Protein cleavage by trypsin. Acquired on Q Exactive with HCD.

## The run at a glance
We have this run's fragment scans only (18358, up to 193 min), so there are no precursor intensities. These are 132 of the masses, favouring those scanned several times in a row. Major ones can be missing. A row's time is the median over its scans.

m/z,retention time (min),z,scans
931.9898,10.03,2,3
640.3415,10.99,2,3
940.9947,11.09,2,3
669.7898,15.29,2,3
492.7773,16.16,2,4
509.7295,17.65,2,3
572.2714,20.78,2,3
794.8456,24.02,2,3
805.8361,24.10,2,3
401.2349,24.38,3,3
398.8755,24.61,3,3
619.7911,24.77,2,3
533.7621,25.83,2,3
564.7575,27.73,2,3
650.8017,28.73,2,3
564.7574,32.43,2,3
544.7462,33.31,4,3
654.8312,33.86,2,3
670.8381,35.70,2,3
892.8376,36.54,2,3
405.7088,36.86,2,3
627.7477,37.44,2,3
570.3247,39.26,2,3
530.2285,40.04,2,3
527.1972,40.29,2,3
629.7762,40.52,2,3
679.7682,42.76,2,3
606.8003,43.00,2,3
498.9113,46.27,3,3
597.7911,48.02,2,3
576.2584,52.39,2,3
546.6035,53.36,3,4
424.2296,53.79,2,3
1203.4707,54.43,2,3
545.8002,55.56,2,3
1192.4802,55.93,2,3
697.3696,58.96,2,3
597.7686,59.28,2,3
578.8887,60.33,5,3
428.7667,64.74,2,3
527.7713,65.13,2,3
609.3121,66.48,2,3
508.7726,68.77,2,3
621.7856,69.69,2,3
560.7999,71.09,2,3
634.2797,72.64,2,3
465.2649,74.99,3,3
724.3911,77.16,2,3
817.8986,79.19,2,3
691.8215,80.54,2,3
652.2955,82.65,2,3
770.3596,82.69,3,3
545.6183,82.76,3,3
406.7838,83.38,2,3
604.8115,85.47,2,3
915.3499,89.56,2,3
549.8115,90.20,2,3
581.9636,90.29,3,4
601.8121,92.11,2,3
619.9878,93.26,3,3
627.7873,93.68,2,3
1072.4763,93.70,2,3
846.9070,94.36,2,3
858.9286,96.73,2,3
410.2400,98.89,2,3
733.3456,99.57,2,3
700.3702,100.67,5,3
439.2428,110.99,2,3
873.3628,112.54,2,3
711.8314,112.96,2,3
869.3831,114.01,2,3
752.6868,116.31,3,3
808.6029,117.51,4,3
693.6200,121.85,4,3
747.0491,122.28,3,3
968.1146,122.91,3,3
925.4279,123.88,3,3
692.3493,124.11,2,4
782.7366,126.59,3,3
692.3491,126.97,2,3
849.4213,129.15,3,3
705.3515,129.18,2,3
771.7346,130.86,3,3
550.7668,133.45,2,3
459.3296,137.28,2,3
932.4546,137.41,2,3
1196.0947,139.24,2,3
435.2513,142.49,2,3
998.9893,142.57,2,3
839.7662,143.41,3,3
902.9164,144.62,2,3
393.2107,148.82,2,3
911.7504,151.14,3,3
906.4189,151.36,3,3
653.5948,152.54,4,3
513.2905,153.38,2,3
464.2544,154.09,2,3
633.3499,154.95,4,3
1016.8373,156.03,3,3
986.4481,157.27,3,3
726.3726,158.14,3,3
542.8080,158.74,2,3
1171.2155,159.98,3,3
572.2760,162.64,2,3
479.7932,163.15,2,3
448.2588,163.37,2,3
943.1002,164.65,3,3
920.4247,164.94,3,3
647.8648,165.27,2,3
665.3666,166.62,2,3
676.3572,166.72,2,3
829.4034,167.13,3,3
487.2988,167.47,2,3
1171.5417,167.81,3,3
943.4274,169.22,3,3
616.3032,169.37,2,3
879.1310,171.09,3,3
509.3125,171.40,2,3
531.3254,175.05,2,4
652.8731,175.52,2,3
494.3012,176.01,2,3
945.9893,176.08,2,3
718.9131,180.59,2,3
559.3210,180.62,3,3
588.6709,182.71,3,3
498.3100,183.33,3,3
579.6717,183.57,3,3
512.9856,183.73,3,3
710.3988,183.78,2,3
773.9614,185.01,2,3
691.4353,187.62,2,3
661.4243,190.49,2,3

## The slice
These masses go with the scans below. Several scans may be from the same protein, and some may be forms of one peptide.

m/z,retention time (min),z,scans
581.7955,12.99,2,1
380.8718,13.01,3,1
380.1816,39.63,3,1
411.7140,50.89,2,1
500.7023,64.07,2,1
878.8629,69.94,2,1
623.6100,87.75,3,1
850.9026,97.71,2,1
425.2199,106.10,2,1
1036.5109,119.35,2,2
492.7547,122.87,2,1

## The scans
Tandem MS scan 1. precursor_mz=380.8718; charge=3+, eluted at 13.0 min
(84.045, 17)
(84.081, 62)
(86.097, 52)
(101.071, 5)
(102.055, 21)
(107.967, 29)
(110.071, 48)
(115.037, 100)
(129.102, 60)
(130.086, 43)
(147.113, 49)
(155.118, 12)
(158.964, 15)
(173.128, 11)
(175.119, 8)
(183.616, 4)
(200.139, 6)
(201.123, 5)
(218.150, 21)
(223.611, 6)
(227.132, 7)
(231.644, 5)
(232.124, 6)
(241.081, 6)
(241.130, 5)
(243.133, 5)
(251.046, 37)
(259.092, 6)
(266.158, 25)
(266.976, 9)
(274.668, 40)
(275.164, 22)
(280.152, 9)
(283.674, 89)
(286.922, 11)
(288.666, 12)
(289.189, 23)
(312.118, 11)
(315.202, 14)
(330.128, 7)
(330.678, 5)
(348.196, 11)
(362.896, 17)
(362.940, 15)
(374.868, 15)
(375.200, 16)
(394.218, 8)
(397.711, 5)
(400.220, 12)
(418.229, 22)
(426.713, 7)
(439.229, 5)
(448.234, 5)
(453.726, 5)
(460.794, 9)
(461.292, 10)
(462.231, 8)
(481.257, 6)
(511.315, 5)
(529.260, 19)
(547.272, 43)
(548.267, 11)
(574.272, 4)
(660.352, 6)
Interpreted peaks: 147.113 -> y_1, 218.150 -> y_2, 289.189 -> y_3, 418.229 -> y_4, 547.272 -> y_5, 660.352 -> y_6, 330.678 -> y_6 2+, 266.158 -> b_2, 394.218 -> b_3, 481.257 -> b_4, 241.130 -> b_4 2+, 426.713 -> b_7 2+, 462.231 -> b_8 2+, 129.102 -> y_1-H2O, 130.086 -> y_1-NH3, 200.139 -> y_2-H2O, 201.123 -> y_2-NH3, 400.220 -> y_4-H2O, 529.260 -> y_5-H2O, 232.124 -> b_4-H2O 2+, 288.666 -> b_5-H2O 2+, 453.726 -> b_8-NH3 2+, 374.868 -> precursor-H2O 3+, 375.200 -> precursor-NH3 3+, 312.118 -> int EEA-H2O, 330.128 -> int EEA, 84.045 -> imm(E-H2O), 84.081 -> imm(K-NH3), 86.097 -> imm(L/I), 101.071 -> imm(Q), 102.055 -> imm(E), 110.071 -> imm(H)
Top hit: HKQSLEEAAK
Certainty: 0.99

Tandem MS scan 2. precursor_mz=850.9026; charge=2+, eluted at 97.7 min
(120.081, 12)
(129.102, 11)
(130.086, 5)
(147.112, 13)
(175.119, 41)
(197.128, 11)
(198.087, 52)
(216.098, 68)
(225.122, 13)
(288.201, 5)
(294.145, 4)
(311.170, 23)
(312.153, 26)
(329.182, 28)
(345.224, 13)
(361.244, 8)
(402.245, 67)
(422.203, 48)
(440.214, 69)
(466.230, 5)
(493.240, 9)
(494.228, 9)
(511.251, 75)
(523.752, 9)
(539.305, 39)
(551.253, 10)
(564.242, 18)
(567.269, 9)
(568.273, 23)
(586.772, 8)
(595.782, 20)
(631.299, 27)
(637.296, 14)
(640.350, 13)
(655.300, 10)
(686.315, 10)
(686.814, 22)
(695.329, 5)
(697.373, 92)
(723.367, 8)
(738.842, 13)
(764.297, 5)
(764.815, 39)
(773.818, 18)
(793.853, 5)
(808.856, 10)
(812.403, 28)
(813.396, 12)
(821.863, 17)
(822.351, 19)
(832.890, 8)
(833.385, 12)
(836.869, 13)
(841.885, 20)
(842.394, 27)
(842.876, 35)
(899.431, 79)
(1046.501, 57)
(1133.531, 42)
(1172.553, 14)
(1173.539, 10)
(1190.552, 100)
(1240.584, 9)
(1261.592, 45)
Interpreted peaks: 175.119 -> y_1, 288.201 -> y_2, 345.224 -> y_3, 402.245 -> y_4, 539.305 -> y_5, 640.350 -> y_6, 697.373 -> y_7, 812.403 -> y_8, 899.431 -> y_9, 1046.501 -> y_10, 523.752 -> y_10 2+, 1133.531 -> y_11, 567.269 -> y_11 2+, 1190.552 -> y_12, 595.782 -> y_12 2+, 1261.592 -> y_13, 631.299 -> y_13 2+, 695.329 -> y_14 2+, 738.842 -> y_15 2+, 225.122 -> b_2, 312.153 -> b_3, 440.214 -> b_4, 511.251 -> b_5, 568.273 -> b_6, 655.300 -> b_7, 1172.553 -> y_12-H2O, 586.772 -> y_12-H2O 2+, 686.814 -> y_14-NH3 2+, 294.145 -> b_3-H2O, 422.203 -> b_4-H2O, 493.240 -> b_5-H2O, 494.228 -> b_5-NH3, 637.296 -> b_7-H2O, 197.128 -> a_2, 842.394 -> precursor-NH3 2+, 198.087 -> int SQ-H2O, 216.098 -> int SQ, 311.170 -> int LSQ-H2O, 329.182 -> int LSQ, 120.081 -> imm(F)
Top hit: (pyro)-QLSQAGSFSDGTHGGLR
Certainty: 0.99

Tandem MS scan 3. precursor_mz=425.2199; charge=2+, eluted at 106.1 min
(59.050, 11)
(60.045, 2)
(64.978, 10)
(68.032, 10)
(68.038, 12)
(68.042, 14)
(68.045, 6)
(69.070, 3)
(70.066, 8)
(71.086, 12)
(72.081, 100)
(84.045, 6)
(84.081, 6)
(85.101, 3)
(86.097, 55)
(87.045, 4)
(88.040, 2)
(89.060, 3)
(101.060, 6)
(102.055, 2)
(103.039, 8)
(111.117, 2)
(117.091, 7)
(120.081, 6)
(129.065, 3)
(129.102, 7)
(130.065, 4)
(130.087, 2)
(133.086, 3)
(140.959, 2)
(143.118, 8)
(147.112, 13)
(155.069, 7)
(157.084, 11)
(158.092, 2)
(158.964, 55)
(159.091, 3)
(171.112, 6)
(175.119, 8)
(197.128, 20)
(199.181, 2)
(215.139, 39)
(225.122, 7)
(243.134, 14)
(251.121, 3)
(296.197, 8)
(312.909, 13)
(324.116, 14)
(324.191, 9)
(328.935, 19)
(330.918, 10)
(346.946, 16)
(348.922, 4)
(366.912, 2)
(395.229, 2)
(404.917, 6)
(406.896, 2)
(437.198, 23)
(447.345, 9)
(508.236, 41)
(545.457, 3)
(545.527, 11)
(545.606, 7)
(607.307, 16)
Interpreted peaks: 175.119 -> y_1, 324.116 -> y_2, 437.198 -> y_3, 508.236 -> y_4, 607.307 -> y_5, 243.134 -> b_2, 158.092 -> y_1-NH3, 225.122 -> b_2-H2O, 324.191 -> b_3-H2O, 395.229 -> b_4-H2O, 102.055 -> a_1, 215.139 -> a_2, 143.118 -> int VA-CO, 171.112 -> int VA, 72.081 -> imm(V), 84.045 -> imm(E-H2O), 86.097 -> imm(L/I)
Top hit: ELVALC[+45.9877]R
Certainty: 0.90

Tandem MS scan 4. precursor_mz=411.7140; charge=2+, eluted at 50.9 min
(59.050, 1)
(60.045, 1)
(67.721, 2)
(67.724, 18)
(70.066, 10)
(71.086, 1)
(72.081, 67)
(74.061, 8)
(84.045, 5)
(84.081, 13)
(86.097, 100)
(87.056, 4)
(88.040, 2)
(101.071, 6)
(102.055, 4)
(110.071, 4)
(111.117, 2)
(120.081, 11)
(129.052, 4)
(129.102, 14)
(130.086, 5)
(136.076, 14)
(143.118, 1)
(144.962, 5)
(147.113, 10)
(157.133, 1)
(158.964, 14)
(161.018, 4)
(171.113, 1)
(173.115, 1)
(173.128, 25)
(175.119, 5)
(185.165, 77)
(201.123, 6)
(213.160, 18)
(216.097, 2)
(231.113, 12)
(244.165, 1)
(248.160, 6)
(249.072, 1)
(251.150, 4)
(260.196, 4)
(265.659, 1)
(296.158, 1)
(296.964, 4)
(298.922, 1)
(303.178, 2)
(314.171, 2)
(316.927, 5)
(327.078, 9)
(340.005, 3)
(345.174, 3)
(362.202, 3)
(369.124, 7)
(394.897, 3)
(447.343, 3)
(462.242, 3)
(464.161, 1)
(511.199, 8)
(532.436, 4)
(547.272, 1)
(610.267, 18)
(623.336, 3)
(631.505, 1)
Interpreted peaks: 147.113 -> y_1, 248.160 -> y_2, 362.202 -> y_3, 511.199 -> y_4, 610.267 -> y_5, 213.160 -> b_2, 129.102 -> y_1-H2O, 130.086 -> y_1-NH3, 345.174 -> y_3-NH3, 185.165 -> a_2, 216.097 -> int NT, 249.072 -> int VC[+45.9877], 464.161 -> int VC[+45.9877]NT, 72.081 -> imm(V), 74.061 -> imm(T), 84.081 -> imm(K-NH3), 86.097 -> imm(L/I), 87.056 -> imm(N)
Top hit: VIVC[+45.9877]NTK
Certainty: 0.90

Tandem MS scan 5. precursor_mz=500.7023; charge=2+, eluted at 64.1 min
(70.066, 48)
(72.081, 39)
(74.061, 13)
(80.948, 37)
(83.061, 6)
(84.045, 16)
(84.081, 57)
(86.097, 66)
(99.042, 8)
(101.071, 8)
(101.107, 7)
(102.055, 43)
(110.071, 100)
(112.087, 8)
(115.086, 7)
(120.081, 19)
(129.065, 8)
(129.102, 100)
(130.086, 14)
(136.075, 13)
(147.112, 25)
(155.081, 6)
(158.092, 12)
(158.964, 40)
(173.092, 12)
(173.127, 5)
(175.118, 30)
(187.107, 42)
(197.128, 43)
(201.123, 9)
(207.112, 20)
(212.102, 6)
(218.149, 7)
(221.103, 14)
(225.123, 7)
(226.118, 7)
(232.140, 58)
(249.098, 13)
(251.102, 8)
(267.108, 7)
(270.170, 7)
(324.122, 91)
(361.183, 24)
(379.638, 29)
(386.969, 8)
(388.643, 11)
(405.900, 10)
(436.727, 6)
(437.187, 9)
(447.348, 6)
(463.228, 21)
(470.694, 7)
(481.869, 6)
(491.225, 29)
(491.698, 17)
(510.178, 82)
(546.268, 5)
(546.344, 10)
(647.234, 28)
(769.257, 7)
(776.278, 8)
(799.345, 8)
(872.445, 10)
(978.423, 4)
Interpreted peaks: 175.118 -> y_1, 232.140 -> y_2, 361.183 -> y_3, 510.178 -> y_4, 647.234 -> y_5, 324.122 -> y_5 2+, 776.278 -> y_6, 388.643 -> y_6 2+, 225.123 -> b_2, 491.225 -> b_4, 769.257 -> b_6, 158.092 -> y_1-NH3, 379.638 -> y_6-H2O 2+, 207.112 -> b_2-H2O, 84.045 -> a_1, 197.128 -> a_2, 463.228 -> a_4, 491.698 -> precursor-H2O 2+, 249.098 -> int EH-H2O, 267.108 -> int EH, 86.097 -> imm(L/I), 101.071 -> imm(Q), 102.055 -> imm(E), 110.071 -> imm(H), 112.087 -> imm(R-NH3)
Top hit: [-17.0265]-QIEHC[+45.9877]EGR
Certainty: 0.90

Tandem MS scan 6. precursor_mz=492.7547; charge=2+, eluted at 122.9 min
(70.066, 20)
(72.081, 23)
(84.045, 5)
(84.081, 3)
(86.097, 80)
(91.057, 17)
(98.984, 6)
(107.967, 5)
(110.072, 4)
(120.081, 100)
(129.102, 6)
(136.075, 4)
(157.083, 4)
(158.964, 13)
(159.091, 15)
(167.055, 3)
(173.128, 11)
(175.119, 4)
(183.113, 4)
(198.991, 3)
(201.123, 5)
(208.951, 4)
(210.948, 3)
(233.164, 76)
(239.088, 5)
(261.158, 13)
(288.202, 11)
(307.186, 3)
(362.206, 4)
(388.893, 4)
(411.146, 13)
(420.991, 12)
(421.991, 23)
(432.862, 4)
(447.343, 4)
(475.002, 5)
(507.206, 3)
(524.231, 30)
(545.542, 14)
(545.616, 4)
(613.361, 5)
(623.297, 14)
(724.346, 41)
Interpreted peaks: 175.119 -> y_1, 411.146 -> y_3, 524.231 -> y_4, 623.297 -> y_5, 724.346 -> y_6, 261.158 -> b_2, 362.206 -> b_3, 507.206 -> y_4-NH3, 233.164 -> a_2, 173.128 -> int TV-CO, 183.113 -> int TV-H2O, 201.123 -> int TV, 72.081 -> imm(V), 86.097 -> imm(L/I), 120.081 -> imm(F)
Top hit: FLTVLC[+45.9877]SR
Certainty: 0.75
Alternative assignments: none of these (0.25)

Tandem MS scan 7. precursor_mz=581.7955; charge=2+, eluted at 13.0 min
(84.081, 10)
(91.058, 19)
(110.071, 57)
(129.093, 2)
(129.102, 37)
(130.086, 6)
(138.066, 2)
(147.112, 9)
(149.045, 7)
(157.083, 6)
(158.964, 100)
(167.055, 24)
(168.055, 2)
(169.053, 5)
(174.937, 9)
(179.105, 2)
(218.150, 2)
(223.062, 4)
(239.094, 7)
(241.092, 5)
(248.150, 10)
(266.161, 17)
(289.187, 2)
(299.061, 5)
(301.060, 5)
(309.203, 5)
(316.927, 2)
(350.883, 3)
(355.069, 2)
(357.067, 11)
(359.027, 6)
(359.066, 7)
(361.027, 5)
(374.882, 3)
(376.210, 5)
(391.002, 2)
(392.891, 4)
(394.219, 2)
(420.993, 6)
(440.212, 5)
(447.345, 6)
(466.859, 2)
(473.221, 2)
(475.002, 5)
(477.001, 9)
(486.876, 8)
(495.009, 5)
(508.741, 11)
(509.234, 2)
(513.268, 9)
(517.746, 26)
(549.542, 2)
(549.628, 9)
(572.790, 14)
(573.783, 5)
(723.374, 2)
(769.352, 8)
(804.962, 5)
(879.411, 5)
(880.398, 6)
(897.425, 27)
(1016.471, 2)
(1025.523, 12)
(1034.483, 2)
Relative to scan 1, the neutral mass is about 21.98 Da heavier. Shared peaks include that scan's b_2, b_3, y_1, y_2 and y_3. Shifted by that mass, divided by the ion's charge: that scan's b_8 2+ to 473.221, y_4 to 440.212.
Interpreted peaks: 147.112 -> y_1, 218.150 -> y_2, 289.187 -> y_3, 440.212 -> y_4, 897.425 -> y_8, 1025.523 -> y_9, 513.268 -> y_9 2+, 266.161 -> b_2, 394.219 -> b_3, 723.374 -> b_6, 473.221 -> b_8 2+, 1016.471 -> b_9, 508.741 -> b_9 2+, 129.102 -> y_1-H2O, 130.086 -> y_1-NH3, 879.411 -> y_8-H2O, 880.398 -> y_8-NH3, 248.150 -> b_2-H2O, 376.210 -> b_3-H2O, 572.790 -> precursor-H2O 2+, 84.081 -> imm(K-NH3), 110.071 -> imm(H)
Top hit: HKQSLEEAAK with a sodium ion in place of a proton (+21.982 Da) (unlocalised)
Certainty: 0.90

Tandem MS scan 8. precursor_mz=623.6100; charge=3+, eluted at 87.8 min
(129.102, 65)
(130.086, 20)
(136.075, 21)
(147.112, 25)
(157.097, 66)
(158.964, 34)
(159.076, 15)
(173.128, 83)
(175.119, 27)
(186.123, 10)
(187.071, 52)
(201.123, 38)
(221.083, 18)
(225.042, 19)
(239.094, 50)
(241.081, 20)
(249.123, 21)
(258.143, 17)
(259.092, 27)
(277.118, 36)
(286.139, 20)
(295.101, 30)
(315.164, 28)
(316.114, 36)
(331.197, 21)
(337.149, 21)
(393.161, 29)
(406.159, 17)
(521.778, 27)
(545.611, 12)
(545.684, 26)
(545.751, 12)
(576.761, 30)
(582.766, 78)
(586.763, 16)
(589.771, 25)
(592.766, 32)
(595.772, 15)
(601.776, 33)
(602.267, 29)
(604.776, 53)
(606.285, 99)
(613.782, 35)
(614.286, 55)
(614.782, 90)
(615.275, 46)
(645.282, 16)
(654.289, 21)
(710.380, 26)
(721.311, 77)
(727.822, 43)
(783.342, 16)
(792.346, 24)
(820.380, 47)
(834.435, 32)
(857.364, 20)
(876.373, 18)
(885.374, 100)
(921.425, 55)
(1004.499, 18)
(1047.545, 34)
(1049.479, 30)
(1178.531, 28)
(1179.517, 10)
Interpreted peaks: 147.112 -> y_1, 393.161 -> y_3, 606.285 -> y_5, 721.311 -> y_6, 820.380 -> y_7, 921.425 -> y_8, 1049.479 -> y_9, 1178.531 -> y_10, 589.771 -> y_10 2+, 654.289 -> y_11 2+, 727.822 -> y_12 2+, 792.346 -> y_13 2+, 885.374 -> y_15 2+, 157.097 -> b_2, 286.139 -> b_3, 130.086 -> y_1-NH3, 645.282 -> y_11-H2O 2+, 783.342 -> y_13-H2O 2+, 876.373 -> y_15-H2O 2+, 129.102 -> a_2, 258.143 -> a_3, 316.114 -> int GEE, 406.159 -> int EEF
Top hit: VGEEFEEQTVDGRPC[+45.9877]K
Certainty: 0.90

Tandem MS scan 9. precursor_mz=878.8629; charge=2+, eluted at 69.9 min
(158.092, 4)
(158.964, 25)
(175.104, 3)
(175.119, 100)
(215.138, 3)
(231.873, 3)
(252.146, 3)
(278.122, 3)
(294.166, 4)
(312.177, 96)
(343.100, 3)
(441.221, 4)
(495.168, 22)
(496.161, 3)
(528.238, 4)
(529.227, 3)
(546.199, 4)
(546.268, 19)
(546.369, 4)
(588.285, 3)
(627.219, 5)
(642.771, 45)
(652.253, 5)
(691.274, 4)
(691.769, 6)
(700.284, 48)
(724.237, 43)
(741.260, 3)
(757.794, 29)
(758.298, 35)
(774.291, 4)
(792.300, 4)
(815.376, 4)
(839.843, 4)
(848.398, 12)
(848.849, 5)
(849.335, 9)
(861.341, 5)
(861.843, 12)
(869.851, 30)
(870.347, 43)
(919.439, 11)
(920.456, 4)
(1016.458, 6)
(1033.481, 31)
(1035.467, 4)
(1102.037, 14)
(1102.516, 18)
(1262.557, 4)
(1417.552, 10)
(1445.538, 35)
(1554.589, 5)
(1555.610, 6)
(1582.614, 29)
Interpreted peaks: no assignments
Top hit: no confident match

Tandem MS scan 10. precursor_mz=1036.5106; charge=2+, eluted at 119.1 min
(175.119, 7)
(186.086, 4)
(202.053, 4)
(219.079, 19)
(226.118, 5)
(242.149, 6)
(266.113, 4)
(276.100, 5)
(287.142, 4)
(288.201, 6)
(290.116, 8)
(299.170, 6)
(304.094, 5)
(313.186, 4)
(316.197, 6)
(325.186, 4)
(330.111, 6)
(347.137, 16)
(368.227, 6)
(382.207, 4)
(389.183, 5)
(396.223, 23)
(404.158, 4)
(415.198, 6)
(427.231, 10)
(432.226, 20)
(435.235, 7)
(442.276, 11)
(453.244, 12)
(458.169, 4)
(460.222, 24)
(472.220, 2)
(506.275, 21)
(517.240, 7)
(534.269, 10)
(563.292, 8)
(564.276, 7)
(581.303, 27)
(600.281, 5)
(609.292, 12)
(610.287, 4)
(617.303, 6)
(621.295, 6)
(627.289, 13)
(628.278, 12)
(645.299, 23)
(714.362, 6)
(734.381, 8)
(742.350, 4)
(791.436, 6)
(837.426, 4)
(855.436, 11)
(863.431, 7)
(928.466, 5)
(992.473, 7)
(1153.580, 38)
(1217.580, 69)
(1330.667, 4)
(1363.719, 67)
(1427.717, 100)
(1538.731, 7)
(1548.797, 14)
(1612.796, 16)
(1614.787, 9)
Interpreted peaks: 175.119 -> y_1, 288.201 -> y_2, 435.235 -> y_3, 506.275 -> y_4, 621.295 -> y_5, 734.381 -> y_6, 863.431 -> y_7, 992.473 -> y_8, 1217.580 -> y_10, 609.292 -> y_10 2+, 1330.667 -> y_11, 1427.717 -> y_12, 714.362 -> y_12 2+, 1612.796 -> y_14, 219.079 -> b_2, 290.116 -> b_3, 347.137 -> b_4, 460.222 -> b_5, 517.240 -> b_6, 645.299 -> b_7, 742.350 -> b_8, 855.436 -> b_9, 442.276 -> y_4-CH4SO, 928.466 -> y_8-CH4SO, 1153.580 -> y_10-CH4SO, 600.281 -> y_10-H2O 2+, 1363.719 -> y_12-CH4SO, 1538.731 -> y_13-NH3, 1548.797 -> y_14-CH4SO, 226.118 -> b_3-CH4SO, 396.223 -> b_5-CH4SO, 453.244 -> b_6-CH4SO, 581.303 -> b_7-CH4SO, 627.289 -> b_7-H2O, 628.278 -> b_7-NH3, 791.436 -> b_9-CH4SO, 837.426 -> b_9-H2O, 432.226 -> a_5, 617.303 -> a_7, 186.086 -> int GQ, 242.149 -> int AGL, 276.100 -> int M(ox)AG, 299.170 -> int LGQ, 389.183 -> int M(ox)AGL
Top hit: AM(ox)AGLGQPLPQEELDAM(ox)IR
Certainty: 0.99

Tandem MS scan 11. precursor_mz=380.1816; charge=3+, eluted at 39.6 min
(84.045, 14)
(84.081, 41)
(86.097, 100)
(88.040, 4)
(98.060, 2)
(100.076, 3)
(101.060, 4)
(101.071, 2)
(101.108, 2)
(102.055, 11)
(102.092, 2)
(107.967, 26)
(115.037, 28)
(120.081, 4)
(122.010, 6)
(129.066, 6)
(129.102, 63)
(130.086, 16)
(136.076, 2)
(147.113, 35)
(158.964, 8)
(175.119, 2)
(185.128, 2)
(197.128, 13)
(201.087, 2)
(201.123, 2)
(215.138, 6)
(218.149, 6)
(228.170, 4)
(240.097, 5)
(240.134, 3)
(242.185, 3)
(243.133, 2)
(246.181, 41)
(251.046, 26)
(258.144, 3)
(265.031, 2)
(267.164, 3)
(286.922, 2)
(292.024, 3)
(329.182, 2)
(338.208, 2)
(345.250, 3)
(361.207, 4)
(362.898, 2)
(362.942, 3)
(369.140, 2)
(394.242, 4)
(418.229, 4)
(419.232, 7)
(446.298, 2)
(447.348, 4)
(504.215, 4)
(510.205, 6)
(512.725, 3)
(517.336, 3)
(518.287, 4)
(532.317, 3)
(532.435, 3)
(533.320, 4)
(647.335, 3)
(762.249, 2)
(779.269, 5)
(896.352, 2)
Interpreted peaks: 147.113 -> y_1, 246.181 -> y_2, 361.207 -> y_3, 510.205 -> y_4, 896.352 -> y_7, 512.725 -> y_8 2+, 242.185 -> b_2, 129.102 -> y_1-H2O, 130.086 -> y_1-NH3, 228.170 -> y_2-H2O, 504.215 -> y_8-NH3 2+, 84.045 -> imm(E-H2O), 84.081 -> imm(K-NH3), 86.097 -> imm(L/I), 88.040 -> imm(D), 101.071 -> imm(Q), 101.108 -> imm(K), 102.055 -> imm(E)
Top hit: LKEQEC[+45.9877]DVK isolated at M+1
Certainty: 0.90

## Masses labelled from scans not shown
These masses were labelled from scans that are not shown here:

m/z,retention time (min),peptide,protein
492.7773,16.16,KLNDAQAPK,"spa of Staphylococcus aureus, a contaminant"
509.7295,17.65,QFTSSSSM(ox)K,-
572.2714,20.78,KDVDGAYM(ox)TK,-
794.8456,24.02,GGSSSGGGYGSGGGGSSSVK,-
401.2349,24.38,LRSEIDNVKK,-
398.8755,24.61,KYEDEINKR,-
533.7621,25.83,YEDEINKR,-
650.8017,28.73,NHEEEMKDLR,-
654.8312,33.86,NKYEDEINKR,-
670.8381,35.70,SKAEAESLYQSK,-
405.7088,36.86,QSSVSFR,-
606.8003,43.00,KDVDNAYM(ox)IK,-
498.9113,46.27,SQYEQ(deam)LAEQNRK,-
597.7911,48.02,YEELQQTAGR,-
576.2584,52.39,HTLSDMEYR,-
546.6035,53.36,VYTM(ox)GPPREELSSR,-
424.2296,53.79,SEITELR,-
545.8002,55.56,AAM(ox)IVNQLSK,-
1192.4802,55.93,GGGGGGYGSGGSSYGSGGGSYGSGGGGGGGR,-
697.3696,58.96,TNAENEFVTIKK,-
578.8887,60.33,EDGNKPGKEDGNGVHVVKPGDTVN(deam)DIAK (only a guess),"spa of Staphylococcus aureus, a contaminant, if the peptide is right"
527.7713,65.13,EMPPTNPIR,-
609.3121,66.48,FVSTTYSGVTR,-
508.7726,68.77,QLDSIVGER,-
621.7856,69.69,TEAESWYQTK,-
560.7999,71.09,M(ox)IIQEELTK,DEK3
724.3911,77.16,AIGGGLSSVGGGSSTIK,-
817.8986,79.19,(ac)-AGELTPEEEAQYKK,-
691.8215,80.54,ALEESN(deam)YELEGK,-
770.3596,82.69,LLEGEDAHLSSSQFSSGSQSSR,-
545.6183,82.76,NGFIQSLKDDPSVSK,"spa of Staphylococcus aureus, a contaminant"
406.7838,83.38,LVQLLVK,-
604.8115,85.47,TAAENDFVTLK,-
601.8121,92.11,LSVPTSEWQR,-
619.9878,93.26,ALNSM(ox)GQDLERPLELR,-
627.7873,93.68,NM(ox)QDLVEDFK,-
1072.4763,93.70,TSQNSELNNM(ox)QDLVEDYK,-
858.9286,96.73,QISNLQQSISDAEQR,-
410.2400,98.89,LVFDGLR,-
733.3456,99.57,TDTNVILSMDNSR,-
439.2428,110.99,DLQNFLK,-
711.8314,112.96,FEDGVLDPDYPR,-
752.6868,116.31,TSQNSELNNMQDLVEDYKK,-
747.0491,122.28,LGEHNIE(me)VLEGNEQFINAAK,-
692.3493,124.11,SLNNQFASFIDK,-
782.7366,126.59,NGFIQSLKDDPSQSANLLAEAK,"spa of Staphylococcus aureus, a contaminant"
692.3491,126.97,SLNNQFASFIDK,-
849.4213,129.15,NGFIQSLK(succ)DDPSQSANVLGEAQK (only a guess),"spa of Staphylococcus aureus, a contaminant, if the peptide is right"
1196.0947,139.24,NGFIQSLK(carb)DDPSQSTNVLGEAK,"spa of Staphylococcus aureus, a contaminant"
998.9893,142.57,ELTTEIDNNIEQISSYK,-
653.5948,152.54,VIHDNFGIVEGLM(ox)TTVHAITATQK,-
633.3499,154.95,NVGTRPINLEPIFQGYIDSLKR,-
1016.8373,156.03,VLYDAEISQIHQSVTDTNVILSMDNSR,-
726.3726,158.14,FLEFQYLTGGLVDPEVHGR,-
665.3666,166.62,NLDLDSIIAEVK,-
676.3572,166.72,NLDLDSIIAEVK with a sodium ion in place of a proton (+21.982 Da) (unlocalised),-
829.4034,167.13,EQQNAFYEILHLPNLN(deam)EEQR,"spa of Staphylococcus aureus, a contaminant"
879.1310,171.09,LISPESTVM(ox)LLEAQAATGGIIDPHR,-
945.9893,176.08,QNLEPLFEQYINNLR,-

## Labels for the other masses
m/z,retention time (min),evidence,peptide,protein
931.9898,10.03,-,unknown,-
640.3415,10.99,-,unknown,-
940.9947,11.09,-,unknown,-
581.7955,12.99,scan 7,"HKQSLEEAAK, carrying a sodium ion in place of a proton (+21.982 Da) at an undetermined site",-
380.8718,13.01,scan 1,HKQSLEEAAK,-
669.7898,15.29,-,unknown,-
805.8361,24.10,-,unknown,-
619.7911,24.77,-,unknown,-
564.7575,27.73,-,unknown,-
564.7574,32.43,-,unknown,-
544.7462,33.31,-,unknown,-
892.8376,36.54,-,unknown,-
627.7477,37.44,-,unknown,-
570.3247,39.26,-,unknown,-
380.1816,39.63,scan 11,LKEQEC[+45.9877]DVK isolated at M+1,-
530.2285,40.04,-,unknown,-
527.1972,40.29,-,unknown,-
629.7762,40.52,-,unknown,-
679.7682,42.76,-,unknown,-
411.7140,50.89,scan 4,VIVC[+45.9877]NTK,-
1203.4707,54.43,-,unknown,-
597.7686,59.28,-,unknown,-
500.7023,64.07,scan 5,[-17.0265]-QIEHC[+45.9877]EGR,-
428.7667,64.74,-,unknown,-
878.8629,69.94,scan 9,unknown,-
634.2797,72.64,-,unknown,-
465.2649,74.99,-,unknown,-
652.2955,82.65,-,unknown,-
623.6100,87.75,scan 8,VGEEFEEQTVDGRPC[+45.9877]K,-
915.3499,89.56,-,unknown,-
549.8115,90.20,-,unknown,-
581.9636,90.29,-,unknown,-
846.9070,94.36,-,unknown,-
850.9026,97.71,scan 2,(pyro)-QLSQAGSFSDGTHGGLR,-
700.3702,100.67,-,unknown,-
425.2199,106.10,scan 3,ELVALC[+45.9877]R,-
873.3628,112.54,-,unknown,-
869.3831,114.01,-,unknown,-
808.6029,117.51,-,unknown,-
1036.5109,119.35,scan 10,AM(ox)AGLGQPLPQEELDAM(ox)IR,-
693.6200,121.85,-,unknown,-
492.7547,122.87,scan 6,FLTVLC[+45.9877]SR (uncertain),-
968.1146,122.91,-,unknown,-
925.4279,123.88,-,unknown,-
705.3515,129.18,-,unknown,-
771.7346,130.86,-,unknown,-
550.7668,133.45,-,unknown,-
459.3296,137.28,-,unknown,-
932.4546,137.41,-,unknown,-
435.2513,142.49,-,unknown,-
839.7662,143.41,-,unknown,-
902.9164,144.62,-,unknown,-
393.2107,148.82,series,"probably an ethoxylated polymer, one of a series with steps of C2H4O",-
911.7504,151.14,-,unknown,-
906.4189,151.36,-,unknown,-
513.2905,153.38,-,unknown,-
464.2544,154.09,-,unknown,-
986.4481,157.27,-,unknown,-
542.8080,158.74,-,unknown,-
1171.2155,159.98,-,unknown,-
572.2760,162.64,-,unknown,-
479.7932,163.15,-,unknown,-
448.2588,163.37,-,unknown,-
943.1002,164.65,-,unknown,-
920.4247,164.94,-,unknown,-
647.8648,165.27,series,"probably an ethoxylated polymer, one of a series with steps of C2H4O",-
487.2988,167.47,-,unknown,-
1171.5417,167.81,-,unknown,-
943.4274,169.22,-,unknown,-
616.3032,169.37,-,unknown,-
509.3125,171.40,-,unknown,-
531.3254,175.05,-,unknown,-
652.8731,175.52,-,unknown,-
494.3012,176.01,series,"probably an ethoxylated polymer, one of a series with steps of C2H4O",-
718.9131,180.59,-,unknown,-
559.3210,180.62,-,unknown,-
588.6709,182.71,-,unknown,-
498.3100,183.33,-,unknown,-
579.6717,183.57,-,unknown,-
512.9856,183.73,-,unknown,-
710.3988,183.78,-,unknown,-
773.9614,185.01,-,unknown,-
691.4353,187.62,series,"probably an ethoxylated polymer, one of a series with steps of C2H4O",-
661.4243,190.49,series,"probably an ethoxylated polymer, one of a series with steps of C2H4O",-